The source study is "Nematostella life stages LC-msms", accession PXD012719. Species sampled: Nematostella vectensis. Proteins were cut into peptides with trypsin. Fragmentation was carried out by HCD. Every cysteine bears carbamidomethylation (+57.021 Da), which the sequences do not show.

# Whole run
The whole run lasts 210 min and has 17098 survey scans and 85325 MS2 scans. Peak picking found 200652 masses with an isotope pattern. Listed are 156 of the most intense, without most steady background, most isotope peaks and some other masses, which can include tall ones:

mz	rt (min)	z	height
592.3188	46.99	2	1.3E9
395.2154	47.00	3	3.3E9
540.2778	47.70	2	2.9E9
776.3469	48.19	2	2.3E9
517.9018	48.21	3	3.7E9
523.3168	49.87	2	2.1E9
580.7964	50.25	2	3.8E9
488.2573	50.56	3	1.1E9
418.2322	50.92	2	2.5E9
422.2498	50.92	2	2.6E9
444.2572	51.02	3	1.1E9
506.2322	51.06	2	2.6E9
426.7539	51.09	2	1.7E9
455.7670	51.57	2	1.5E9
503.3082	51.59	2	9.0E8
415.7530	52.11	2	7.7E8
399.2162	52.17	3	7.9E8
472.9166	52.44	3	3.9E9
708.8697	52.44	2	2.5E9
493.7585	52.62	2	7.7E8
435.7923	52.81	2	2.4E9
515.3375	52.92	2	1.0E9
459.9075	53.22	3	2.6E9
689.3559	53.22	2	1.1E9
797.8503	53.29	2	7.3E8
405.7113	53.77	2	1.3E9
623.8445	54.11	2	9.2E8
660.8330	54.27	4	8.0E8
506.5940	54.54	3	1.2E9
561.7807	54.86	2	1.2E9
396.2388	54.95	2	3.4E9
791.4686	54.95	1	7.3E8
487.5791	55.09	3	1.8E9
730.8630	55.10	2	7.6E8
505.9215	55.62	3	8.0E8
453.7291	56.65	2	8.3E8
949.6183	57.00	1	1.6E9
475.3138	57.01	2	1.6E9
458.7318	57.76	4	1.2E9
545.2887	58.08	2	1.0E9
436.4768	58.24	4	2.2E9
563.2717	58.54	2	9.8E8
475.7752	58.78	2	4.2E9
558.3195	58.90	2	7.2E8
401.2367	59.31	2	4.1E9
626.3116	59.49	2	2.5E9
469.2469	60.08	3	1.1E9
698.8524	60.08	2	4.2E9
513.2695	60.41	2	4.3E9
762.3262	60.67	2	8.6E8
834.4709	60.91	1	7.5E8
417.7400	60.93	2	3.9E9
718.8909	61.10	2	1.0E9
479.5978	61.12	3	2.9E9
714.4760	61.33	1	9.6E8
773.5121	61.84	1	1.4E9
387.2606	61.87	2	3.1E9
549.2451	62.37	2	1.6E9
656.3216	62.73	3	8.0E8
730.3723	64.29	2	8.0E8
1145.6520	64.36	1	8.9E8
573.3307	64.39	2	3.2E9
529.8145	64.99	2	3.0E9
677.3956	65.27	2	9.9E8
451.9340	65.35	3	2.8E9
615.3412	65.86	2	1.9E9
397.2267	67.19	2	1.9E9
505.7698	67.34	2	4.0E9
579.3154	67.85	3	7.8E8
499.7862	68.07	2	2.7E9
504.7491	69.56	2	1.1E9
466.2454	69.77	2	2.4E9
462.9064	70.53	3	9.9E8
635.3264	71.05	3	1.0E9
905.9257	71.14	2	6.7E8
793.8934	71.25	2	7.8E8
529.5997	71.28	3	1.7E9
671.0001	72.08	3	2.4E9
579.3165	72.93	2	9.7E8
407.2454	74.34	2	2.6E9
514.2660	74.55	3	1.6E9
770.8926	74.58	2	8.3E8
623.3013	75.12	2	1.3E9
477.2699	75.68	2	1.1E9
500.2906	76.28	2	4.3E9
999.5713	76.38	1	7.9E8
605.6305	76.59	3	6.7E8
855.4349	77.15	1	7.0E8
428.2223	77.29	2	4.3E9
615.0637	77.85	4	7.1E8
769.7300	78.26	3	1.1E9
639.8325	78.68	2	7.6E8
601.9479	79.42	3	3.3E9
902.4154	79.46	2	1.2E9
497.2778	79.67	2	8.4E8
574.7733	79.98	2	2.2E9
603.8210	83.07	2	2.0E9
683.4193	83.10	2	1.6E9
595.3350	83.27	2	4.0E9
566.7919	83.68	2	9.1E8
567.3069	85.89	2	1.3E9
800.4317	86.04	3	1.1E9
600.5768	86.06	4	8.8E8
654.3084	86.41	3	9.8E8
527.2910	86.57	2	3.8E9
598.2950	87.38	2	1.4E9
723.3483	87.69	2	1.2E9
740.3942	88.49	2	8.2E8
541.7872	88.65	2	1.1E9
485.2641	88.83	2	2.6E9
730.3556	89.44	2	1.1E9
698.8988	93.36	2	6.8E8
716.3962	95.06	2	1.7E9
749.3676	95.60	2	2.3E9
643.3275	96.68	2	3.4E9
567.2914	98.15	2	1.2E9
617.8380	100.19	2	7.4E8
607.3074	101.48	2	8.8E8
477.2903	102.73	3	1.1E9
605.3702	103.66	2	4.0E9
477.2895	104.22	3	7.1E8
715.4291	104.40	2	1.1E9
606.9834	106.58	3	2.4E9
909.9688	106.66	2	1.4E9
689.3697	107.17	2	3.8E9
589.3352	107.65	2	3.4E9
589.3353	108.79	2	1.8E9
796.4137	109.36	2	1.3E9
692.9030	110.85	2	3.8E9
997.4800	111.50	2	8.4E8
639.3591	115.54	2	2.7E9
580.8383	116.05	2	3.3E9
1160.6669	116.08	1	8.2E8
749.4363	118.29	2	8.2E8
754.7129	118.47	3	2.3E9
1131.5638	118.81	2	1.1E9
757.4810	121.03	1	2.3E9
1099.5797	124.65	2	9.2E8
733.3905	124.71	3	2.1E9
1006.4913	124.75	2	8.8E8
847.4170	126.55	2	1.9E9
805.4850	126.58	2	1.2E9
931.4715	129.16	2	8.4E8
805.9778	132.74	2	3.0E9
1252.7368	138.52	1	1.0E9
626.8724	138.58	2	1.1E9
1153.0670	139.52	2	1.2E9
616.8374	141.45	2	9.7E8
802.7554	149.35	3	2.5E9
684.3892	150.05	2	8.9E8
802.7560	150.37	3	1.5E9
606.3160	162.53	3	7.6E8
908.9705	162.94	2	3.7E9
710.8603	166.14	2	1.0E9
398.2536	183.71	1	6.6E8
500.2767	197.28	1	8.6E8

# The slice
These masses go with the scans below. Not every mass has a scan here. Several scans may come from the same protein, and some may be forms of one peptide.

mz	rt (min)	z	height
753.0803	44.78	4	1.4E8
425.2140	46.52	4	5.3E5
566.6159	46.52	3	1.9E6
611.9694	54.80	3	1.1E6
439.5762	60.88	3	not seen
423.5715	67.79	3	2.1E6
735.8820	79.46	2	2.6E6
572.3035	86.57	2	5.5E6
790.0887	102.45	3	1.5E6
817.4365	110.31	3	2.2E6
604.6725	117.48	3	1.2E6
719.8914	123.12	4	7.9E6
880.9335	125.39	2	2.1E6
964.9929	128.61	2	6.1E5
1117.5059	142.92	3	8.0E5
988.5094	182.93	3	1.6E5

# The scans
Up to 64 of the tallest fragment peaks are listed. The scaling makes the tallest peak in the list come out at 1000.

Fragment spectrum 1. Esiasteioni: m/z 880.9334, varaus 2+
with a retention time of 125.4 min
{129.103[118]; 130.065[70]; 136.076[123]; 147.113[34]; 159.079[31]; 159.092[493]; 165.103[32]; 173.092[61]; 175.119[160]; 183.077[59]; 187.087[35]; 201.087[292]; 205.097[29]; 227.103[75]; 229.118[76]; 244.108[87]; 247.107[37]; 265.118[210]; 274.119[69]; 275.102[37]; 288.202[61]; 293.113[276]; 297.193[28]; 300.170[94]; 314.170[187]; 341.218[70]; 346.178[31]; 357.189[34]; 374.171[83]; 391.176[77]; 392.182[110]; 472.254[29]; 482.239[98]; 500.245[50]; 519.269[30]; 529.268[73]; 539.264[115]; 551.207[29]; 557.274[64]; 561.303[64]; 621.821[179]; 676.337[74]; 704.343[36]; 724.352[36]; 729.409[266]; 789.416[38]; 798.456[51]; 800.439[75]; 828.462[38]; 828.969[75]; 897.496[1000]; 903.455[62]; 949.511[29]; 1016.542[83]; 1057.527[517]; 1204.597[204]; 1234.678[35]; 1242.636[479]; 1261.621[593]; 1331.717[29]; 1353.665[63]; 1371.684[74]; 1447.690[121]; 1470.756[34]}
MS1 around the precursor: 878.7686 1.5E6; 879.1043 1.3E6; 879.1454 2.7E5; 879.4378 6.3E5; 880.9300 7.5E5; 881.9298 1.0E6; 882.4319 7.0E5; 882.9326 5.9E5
Matches: {"EALWGFCPAPLCALR": "high"}
Peak assignments:
159.092 imm(W)
173.092 a(2)
175.119 y(1)
183.077 b(2)-H2O
201.087 b(2)
205.097 internal GF
244.108 internal WG
274.119 internal LC
288.202 y(2)
300.170 internal LW
314.170 b(3)
357.189 internal LWG
391.176 internal WGF
472.254 a(4)
482.239 b(4)-H2O
500.245 b(4)
519.269 y(4)
529.268 y(9)²⁺
539.264 b(5)-H2O
551.207 internal WGFC
557.274 b(5)
704.343 b(6)
724.352 y(12)²⁺
729.409 y(6)
800.439 y(7)
897.496 y(8)
1057.527 y(9)
1204.597 y(10)
1261.621 y(11)
1447.690 y(12)

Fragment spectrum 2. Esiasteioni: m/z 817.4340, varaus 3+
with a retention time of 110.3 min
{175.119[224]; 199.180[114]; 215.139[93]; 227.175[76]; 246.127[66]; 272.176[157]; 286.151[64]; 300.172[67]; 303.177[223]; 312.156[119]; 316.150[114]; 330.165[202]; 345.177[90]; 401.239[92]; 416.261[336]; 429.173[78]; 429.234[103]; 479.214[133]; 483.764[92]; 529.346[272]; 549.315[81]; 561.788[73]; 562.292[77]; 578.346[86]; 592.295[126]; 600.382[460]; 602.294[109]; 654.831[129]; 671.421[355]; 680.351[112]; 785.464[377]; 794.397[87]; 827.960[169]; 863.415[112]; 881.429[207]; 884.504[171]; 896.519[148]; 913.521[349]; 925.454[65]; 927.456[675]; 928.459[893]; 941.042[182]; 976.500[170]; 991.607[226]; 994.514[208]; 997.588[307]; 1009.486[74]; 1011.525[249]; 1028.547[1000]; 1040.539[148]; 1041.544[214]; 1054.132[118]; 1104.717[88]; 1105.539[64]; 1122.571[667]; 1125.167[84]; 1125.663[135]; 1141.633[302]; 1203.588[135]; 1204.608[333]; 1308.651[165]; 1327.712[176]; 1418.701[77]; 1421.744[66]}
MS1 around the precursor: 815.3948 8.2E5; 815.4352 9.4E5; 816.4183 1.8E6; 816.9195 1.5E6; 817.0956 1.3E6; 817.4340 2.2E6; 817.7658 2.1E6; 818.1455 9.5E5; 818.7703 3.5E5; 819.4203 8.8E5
Matches: {"ILNAHMNSLQWIDQNAALLQR with an M+1 precursor": "high"}
Peak assignments:
175.119 y(1)
199.180 a(2)
227.175 b(2)
272.176 internal WI-CO
286.151 y(2)-NH3
300.172 internal WI
303.177 y(2)
416.261 y(3)
429.173 internal DQNA
529.346 y(4)
549.315 b(5)
561.788 b(10)²⁺
562.292 b(10)²⁺ M+1
600.382 y(5)
654.831 b(11)²⁺
671.421 y(6)
680.351 b(6)
785.464 y(7)
794.397 b(7)
863.415 b(8)-H2O
881.429 b(8)
913.521 y(8)
925.454 b(16)²⁺
976.500 b(9)-H2O
994.514 b(9)
1011.525 y(9)-NH3
1028.547 y(9)
1105.539 b(10)-NH3
1122.571 b(10)
1141.633 y(10)
1308.651 b(11)
1327.712 y(11)
1421.744 b(12)

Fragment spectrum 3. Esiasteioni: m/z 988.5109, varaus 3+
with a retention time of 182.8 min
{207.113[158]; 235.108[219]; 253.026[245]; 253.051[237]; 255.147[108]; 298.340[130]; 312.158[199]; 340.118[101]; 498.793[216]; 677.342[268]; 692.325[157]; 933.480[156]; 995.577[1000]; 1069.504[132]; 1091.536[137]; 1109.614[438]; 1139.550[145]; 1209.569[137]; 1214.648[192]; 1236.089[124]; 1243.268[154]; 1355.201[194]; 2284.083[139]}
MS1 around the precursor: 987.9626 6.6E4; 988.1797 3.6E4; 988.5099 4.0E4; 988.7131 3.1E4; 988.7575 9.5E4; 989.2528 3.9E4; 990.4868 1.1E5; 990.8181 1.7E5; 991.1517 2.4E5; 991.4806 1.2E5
Matches: no peptide assigned

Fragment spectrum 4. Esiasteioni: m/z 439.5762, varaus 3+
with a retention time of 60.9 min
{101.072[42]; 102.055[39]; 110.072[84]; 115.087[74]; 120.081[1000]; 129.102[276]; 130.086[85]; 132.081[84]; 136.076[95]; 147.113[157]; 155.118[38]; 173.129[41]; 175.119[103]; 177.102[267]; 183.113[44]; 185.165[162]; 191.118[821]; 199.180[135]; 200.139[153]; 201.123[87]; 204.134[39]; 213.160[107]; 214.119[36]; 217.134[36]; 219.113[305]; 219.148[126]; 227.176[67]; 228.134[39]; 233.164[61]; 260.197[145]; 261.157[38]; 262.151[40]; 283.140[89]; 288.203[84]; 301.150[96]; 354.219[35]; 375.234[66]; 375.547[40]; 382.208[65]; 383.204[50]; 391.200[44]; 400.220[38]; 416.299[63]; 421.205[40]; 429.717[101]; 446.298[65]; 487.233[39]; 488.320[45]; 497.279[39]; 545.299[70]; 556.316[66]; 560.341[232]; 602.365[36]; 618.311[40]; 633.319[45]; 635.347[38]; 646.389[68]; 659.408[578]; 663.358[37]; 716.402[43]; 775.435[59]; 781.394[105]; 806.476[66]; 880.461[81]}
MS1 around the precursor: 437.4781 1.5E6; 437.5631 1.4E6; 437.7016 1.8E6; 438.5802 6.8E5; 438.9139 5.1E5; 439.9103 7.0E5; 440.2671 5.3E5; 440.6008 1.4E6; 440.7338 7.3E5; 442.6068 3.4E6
Matches: {"NLADKESALLSR": "fairly high"}
Peak assignments:
102.055 imm(E)
175.119 y(1)
200.139 a(2)
228.134 b(2)
262.151 y(2)
375.234 y(3)
488.320 y(4)
545.299 y(10)²⁺
646.389 y(6)
775.435 y(7)

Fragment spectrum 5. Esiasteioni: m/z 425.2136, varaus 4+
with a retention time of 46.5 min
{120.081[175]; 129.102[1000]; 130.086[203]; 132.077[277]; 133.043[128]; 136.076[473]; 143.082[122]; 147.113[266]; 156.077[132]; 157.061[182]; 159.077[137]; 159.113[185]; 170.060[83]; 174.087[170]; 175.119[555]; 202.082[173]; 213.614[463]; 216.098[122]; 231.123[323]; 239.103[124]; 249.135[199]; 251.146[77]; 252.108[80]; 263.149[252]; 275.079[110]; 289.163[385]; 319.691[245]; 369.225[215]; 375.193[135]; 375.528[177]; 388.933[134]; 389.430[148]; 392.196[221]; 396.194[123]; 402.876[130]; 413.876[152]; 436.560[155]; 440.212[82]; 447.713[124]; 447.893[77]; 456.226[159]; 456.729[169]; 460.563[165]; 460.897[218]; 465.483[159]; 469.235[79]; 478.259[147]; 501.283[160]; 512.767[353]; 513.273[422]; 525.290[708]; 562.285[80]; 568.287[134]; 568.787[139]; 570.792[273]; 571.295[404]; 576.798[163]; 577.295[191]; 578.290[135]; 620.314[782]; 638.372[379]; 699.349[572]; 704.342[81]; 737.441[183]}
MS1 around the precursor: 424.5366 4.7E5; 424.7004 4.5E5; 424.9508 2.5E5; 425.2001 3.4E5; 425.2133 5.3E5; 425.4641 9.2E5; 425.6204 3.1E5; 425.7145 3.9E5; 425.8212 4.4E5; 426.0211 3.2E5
Matches: {"NSVGTSQLQHADRER": "high"}
Peak assignments:
174.087 a(2)
175.119 y(1)
202.082 b(2)
392.196 y(6)²⁺
413.876 y(10)³⁺
447.713 y(7)-NH3²⁺
456.226 y(7)²⁺
456.729 y(7)²⁺ M+1
512.767 y(8)²⁺
513.273 y(8)²⁺ M+1
562.285 b(11)²⁺
568.287 y(9)-NH3²⁺
568.787 y(9)-NH3²⁺ M+1
576.798 y(9)²⁺
577.295 y(9)²⁺ M+1
620.314 y(10)²⁺
699.349 y(12)²⁺

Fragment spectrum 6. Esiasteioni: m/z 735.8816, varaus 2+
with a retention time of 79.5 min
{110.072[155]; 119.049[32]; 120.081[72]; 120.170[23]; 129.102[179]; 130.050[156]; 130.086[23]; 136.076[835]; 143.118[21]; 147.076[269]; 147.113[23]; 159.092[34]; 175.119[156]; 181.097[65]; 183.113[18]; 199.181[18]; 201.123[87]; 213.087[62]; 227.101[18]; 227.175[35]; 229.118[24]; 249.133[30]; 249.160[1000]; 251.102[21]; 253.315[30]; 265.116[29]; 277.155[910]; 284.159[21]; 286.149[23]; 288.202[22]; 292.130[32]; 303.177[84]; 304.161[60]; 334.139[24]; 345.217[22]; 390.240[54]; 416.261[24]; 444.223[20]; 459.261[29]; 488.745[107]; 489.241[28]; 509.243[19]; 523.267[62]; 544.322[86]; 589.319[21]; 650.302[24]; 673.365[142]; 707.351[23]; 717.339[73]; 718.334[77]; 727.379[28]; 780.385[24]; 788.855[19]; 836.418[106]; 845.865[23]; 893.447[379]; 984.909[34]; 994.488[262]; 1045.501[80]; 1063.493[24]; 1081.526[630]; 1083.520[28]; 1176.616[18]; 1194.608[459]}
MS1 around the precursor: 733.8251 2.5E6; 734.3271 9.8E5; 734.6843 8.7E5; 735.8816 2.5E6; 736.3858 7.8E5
Matches: {"YLLSTGYEQIQR": "high"}
Peak assignments:
136.076 imm(Y)
175.119 y(1)
183.113 internal LS-H2O
199.181 internal LL-CO
201.123 internal LS
227.175 internal LL
249.160 a(2)
277.155 b(2)
286.149 y(2)-NH3
303.177 y(2)
390.240 b(3)
416.261 y(3)
459.261 b(4)-H2O
488.745 y(8)-H2O²⁺
489.241 y(8)-NH3²⁺
544.322 y(4)
673.365 y(5)
727.379 prec-NH3²⁺
780.385 b(7)-H2O
836.418 y(6)
893.447 y(7)
994.488 y(8)
1081.526 y(9)
1176.616 y(10)-H2O
1194.608 y(10)

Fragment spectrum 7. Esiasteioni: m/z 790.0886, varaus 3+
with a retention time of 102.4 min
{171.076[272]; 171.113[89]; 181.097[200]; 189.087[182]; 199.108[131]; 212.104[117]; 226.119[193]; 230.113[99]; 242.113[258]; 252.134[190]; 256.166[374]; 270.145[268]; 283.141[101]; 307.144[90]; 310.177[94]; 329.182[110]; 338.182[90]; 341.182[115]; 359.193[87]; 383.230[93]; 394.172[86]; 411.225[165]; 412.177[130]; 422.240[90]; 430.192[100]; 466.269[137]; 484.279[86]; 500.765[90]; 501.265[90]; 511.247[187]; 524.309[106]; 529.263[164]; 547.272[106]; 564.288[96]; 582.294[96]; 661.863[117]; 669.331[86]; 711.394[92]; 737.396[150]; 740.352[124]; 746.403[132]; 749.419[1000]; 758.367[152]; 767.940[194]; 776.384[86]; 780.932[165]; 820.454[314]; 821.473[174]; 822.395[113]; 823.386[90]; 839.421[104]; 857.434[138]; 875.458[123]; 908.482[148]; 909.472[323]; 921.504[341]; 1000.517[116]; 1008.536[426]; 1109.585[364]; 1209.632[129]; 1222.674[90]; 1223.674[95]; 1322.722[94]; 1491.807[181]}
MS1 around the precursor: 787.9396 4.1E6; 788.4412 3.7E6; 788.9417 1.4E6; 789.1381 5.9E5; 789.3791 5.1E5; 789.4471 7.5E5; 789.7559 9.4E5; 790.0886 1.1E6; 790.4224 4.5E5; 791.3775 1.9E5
Matches: {"STASTVASAVPTALTSTAPQLTYK with an M+2 precursor": "high"}
Peak assignments:
171.076 b(2)-H2O
171.113 internal VA
181.097 internal PT-H2O
189.087 b(2)
199.108 internal PT
212.104 internal ASA-H2O
226.119 internal PQ
230.113 internal ASA
242.113 b(3)-H2O
252.134 internal PTA-H2O
270.145 internal PTA
310.177 y(2)
329.182 internal VASA
359.193 internal ASTV
383.230 internal PTAL
411.225 y(3)
430.192 b(5)-H2O
484.279 internal PTALT
524.309 y(4)
529.263 b(6)-H2O
547.272 b(6)
737.396 y(14)-H2O²⁺
746.403 y(14)²⁺
749.419 y(6)
758.367 b(9)-H2O
776.384 b(9)
820.454 y(7)
857.434 b(10)-H2O
921.504 y(8)
1008.536 y(9)
1109.585 y(10)
1222.674 y(11)
1223.674 y(11) M+1
1491.807 y(14)

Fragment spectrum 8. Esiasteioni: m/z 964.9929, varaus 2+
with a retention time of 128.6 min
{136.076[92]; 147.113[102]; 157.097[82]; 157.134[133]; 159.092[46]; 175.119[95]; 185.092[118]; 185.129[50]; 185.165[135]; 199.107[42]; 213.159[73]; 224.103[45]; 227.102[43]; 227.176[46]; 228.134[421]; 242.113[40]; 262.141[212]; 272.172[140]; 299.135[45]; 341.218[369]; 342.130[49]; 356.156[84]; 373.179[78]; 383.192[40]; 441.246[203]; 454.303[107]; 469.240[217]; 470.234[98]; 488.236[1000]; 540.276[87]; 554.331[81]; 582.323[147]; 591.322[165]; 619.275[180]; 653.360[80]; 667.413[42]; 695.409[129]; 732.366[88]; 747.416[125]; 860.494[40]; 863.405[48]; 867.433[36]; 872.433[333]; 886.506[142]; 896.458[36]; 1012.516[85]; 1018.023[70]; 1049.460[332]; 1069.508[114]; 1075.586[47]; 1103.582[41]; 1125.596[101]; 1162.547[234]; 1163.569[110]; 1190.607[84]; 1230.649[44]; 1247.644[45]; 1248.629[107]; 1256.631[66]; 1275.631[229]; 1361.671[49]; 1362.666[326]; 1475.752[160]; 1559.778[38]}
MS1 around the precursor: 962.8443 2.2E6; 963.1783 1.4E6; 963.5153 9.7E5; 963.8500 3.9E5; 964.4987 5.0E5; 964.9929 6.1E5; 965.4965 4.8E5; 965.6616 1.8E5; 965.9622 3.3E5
Matches: {"ALPSGGGILLGEMLMPEDK with an M+1 precursor": "high"}
Peak assignments:
147.113 y(1)
157.097 internal PS-CO
157.134 a(2)
185.092 internal PS
185.129 b(2)
199.107 internal PE-CO
224.103 internal PSG-H2O
227.102 internal PE
227.176 internal IL
228.134 internal GGI
242.113 internal PSG
262.141 y(2)
299.135 internal PSGG
341.218 internal GGIL
342.130 internal PED
356.156 internal PSGGG
469.240 internal PSGGGI
488.236 y(4)
540.276 b(7)
619.275 y(5)
653.360 b(8)
732.366 y(6)
863.405 y(7)
872.433 y(17)²⁺
1049.460 y(9)
1162.547 y(10)
1275.631 y(11)
1559.778 y(15)

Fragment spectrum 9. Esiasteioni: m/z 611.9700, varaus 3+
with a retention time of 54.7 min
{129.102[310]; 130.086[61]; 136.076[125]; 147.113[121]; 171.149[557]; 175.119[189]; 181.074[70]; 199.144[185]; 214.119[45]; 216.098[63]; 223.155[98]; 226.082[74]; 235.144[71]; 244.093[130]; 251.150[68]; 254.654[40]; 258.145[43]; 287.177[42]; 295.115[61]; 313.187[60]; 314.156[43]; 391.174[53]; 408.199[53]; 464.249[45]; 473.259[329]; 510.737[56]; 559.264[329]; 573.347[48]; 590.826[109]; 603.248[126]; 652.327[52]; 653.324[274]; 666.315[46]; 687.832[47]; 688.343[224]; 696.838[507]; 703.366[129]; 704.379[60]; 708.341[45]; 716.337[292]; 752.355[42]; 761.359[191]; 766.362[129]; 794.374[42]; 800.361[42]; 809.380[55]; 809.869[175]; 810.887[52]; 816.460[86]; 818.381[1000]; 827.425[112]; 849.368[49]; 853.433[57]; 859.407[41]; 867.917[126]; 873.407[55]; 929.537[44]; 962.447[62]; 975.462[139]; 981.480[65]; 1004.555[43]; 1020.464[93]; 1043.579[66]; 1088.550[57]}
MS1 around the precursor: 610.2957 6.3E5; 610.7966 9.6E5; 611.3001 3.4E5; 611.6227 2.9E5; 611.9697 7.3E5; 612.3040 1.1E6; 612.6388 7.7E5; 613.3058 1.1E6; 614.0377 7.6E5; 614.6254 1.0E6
Matches: {"VVNESGSTDSGLDRLER": "high"}
Peak assignments:
171.149 a(2)
175.119 y(1)
199.144 b(2)
214.119 internal VN
216.098 internal NE-CO
226.082 internal NE-H2O
244.093 internal NE
258.145 internal SGL
287.177 y(4)²⁺
313.187 b(3)
473.259 y(8)²⁺
573.347 y(4)
653.324 y(12)²⁺
687.832 y(13)-H2O²⁺
696.838 y(13)²⁺
752.355 y(14)-H2O²⁺
761.359 y(14)²⁺
809.380 y(15)-H2O²⁺
809.869 y(15)-NH3²⁺
818.381 y(15)²⁺
859.407 y(16)-NH3²⁺
867.917 y(16)²⁺

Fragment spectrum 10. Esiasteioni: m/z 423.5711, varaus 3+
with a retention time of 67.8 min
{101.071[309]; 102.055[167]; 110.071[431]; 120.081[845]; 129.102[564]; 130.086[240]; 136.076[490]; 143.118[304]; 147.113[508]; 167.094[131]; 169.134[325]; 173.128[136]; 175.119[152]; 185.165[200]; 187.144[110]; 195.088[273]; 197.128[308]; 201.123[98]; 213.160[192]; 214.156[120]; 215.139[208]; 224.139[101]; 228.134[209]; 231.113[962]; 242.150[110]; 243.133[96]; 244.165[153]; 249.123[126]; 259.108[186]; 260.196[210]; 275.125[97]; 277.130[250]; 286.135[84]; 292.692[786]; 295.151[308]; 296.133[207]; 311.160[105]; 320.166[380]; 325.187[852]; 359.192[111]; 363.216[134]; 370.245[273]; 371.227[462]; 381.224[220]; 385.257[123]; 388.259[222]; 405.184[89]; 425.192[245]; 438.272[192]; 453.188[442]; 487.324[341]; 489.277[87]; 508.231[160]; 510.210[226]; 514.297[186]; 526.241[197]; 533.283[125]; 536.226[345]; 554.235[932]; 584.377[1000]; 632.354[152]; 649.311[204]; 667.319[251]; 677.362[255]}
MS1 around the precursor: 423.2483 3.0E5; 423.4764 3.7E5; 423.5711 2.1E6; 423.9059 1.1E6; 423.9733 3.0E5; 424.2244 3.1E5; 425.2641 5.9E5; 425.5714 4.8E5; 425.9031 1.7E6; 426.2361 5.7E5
Matches: {"EFGHTLPVQIK": "high"}
Peak assignments:
101.071 imm(Q)
102.055 a(1)
110.071 imm(H)
120.081 imm(F)
129.102 y(1)-H2O
130.086 y(1)-NH3
147.113 y(1)
244.165 y(4)²⁺
249.123 a(2)
259.108 b(2)-H2O
260.196 y(2)
292.692 y(5)²⁺
296.133 internal GHT
325.187 internal PVQ
370.245 y(3)-H2O
371.227 y(3)-NH3
388.259 y(3)
438.272 internal LPVQ
453.188 b(4)-H2O
487.324 y(4)
554.235 b(5)-H2O
584.377 y(5)
667.319 b(6)-H2O

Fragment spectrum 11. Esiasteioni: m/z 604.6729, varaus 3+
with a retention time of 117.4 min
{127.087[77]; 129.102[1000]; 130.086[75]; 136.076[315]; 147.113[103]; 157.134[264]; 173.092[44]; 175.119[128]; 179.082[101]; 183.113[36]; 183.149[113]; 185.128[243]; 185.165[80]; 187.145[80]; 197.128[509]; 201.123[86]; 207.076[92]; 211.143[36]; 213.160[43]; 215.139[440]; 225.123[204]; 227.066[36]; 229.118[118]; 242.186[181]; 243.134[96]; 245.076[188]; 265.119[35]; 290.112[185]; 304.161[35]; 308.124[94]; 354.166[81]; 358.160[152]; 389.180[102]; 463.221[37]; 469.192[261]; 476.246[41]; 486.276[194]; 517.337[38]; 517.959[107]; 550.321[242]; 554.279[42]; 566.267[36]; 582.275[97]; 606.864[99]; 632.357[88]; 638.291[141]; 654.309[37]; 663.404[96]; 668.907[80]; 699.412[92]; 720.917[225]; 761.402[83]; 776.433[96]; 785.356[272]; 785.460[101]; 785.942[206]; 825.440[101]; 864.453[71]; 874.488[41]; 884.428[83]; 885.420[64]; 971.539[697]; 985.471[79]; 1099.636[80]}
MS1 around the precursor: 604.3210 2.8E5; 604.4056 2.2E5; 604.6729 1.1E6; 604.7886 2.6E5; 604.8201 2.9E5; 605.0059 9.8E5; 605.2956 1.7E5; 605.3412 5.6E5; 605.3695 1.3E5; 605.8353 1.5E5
Matches: {"ELEDLLKPLEDELKK": "high"}
Peak assignments:
129.102 y(1)-H2O
130.086 y(1)-NH3
147.113 y(1)
215.139 a(2)
225.123 b(2)-H2O
243.134 b(2)
354.166 b(3)-H2O
358.160 internal LED
469.192 b(4)-H2O
486.276 y(8)²⁺
517.337 y(4)
550.321 y(9)²⁺
582.275 b(5)-H2O
606.864 y(10)²⁺
632.357 y(5)
663.404 y(11)²⁺
720.917 y(12)²⁺
761.402 y(6)
776.433 y(13)-H2O²⁺
874.488 y(7)
971.539 y(8)
1099.636 y(9)

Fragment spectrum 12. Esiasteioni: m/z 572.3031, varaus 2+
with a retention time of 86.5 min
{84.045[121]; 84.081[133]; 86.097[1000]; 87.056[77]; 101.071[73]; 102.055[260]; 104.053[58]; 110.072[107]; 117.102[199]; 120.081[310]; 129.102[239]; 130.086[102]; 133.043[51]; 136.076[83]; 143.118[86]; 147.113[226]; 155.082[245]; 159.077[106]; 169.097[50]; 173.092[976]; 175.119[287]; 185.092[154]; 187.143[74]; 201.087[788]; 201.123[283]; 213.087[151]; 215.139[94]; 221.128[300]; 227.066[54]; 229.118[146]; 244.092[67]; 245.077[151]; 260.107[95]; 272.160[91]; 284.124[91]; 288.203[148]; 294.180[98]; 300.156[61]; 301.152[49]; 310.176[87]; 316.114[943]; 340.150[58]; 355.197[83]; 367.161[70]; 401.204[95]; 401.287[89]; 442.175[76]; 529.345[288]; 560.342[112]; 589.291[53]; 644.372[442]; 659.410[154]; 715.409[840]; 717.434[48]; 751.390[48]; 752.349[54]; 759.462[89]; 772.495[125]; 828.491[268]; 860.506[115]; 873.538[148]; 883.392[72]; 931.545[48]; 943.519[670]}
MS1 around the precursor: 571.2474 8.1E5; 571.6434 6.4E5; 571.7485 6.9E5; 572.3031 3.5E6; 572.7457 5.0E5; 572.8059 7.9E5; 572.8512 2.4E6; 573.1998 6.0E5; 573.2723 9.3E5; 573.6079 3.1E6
Matches: {"AEDLADQILR": "high"}
Peak assignments:
84.045 imm(E-H2O)
86.097 imm(L/I)
101.071 imm(Q)
102.055 imm(E)
173.092 a(2)
175.119 y(1)
201.087 b(2)
201.123 internal DL-CO
227.066 internal ED-H2O
229.118 internal DL
244.092 internal DQ
245.077 internal ED
288.203 y(2)
300.156 internal DLA
316.114 b(3)
401.287 y(3)
529.345 y(4)
644.372 y(5)
715.409 y(6)
828.491 y(7)
943.519 y(8)

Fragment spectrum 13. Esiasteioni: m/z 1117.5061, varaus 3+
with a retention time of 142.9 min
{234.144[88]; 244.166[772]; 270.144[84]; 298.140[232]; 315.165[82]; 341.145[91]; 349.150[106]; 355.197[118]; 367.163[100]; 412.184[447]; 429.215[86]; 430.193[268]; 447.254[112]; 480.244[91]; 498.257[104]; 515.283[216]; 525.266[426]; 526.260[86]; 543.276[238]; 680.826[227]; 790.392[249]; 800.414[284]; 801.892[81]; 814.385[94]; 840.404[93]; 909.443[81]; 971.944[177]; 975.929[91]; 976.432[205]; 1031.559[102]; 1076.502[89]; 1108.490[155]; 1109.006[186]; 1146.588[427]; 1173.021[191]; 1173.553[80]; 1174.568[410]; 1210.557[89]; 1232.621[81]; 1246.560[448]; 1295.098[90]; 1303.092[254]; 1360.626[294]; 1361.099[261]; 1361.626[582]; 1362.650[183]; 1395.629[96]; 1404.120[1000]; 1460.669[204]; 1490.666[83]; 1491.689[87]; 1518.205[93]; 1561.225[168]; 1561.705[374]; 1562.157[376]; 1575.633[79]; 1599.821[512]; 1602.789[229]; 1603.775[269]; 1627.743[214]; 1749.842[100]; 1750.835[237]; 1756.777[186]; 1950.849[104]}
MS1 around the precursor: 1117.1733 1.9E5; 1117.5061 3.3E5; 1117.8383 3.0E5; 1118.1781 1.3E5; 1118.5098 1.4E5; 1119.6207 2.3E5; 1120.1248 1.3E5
Matches: {"EVSNISDIFECLWEHEESNLQSSTAAEPK with an M+1 precursor": "high"}
Peak assignments:
244.166 y(2)
298.140 b(3)-H2O
315.165 internal SNI
355.197 y(3)-H2O
412.184 b(4)-H2O
429.215 internal LWE
430.193 b(4)
498.257 y(5)-NH3
515.283 y(5)
525.266 b(5)-H2O
526.260 b(5)-NH3
543.276 b(5)
790.392 y(8)
814.385 y(15)²⁺
840.404 b(8)-H2O
971.944 y(17)²⁺
1108.490 y(19)²⁺
1173.021 y(20)²⁺
1232.621 y(12)
1246.560 y(21)²⁺
1303.092 y(22)²⁺
1360.626 y(23)²⁺
1395.629 y(24)-NH3²⁺
1404.120 y(24)²⁺
1460.669 y(25)²⁺
1561.225 y(27)²⁺
1627.743 y(15)
1756.777 y(16)

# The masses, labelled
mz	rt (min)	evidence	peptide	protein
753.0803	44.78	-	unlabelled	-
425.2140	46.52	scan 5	NSVGTSQLQHADRER	Nucleoporin NSP1-like C-terminal domain-containing protein (A7SFN3)
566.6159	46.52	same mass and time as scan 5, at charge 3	NSVGTSQLQHADRER	Nucleoporin NSP1-like C-terminal domain-containing protein (A7SFN3)
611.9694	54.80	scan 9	VVNESGSTDSGLDRLER	Uncharacterized protein (A7T095)
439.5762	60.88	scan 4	NLADKESALLSR	Nucleoporin Nup133/Nup155-like C-terminal domain-containing protein (A7S4X1)
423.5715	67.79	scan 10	EFGHTLPVQIK	Nucleoporin Nup133/Nup155-like C-terminal domain-containing protein (A7S4X1)
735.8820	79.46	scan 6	YLLSTGYEQIQR	Nucleoporin Nup133/Nup155-like C-terminal domain-containing protein (A7S4X1)
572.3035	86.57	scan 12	AEDLADQILR	Surfeit locus protein 4 homolog (A7RWB5)
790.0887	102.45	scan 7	STASTVASAVPTALTSTAPQLTYK with an M+2 precursor	Nucleoporin NSP1-like C-terminal domain-containing protein (A7SFN3)
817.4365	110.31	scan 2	ILNAHMNSLQWIDQNAALLQR with an M+1 precursor	Nucleoporin NSP1-like C-terminal domain-containing protein (A7SFN3)
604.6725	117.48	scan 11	ELEDLLKPLEDELKK	Nucleoporin NSP1-like C-terminal domain-containing protein (A7SFN3)
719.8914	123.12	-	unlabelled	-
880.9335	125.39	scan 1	EALWGFCPAPLCALR	Sugar phosphate phosphatase (A7RWT7)
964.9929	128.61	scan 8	ALPSGGGILLGEMLMPEDK with an M+1 precursor	O-methyltransferase domain-containing protein (A7RZQ4)
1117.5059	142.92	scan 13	EVSNISDIFECLWEHEESNLQSSTAAEPK with an M+1 precursor	Nucleoporin Nup133/Nup155-like C-terminal domain-containing protein (A7S4X1)
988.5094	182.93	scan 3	unlabelled	-

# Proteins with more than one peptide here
- Scans 2, 5, 7 and 11: 4 peptides of Nucleoporin NSP1-like C-terminal domain-containing protein (NEMVEDRAFT_v1g233147, A7SFN3). These scans cover residues 277-300, 371-400 and 448-468 of its 493 residues.
- Scans 4, 6, 10 and 13: 4 peptides of Nucleoporin Nup133/Nup155-like C-terminal domain-containing protein (NEMVEDRAFT_v1g242878, A7S4X1). These scans cover residues 61-71, 485-513, 814-825 and 956-967 of its 977 residues.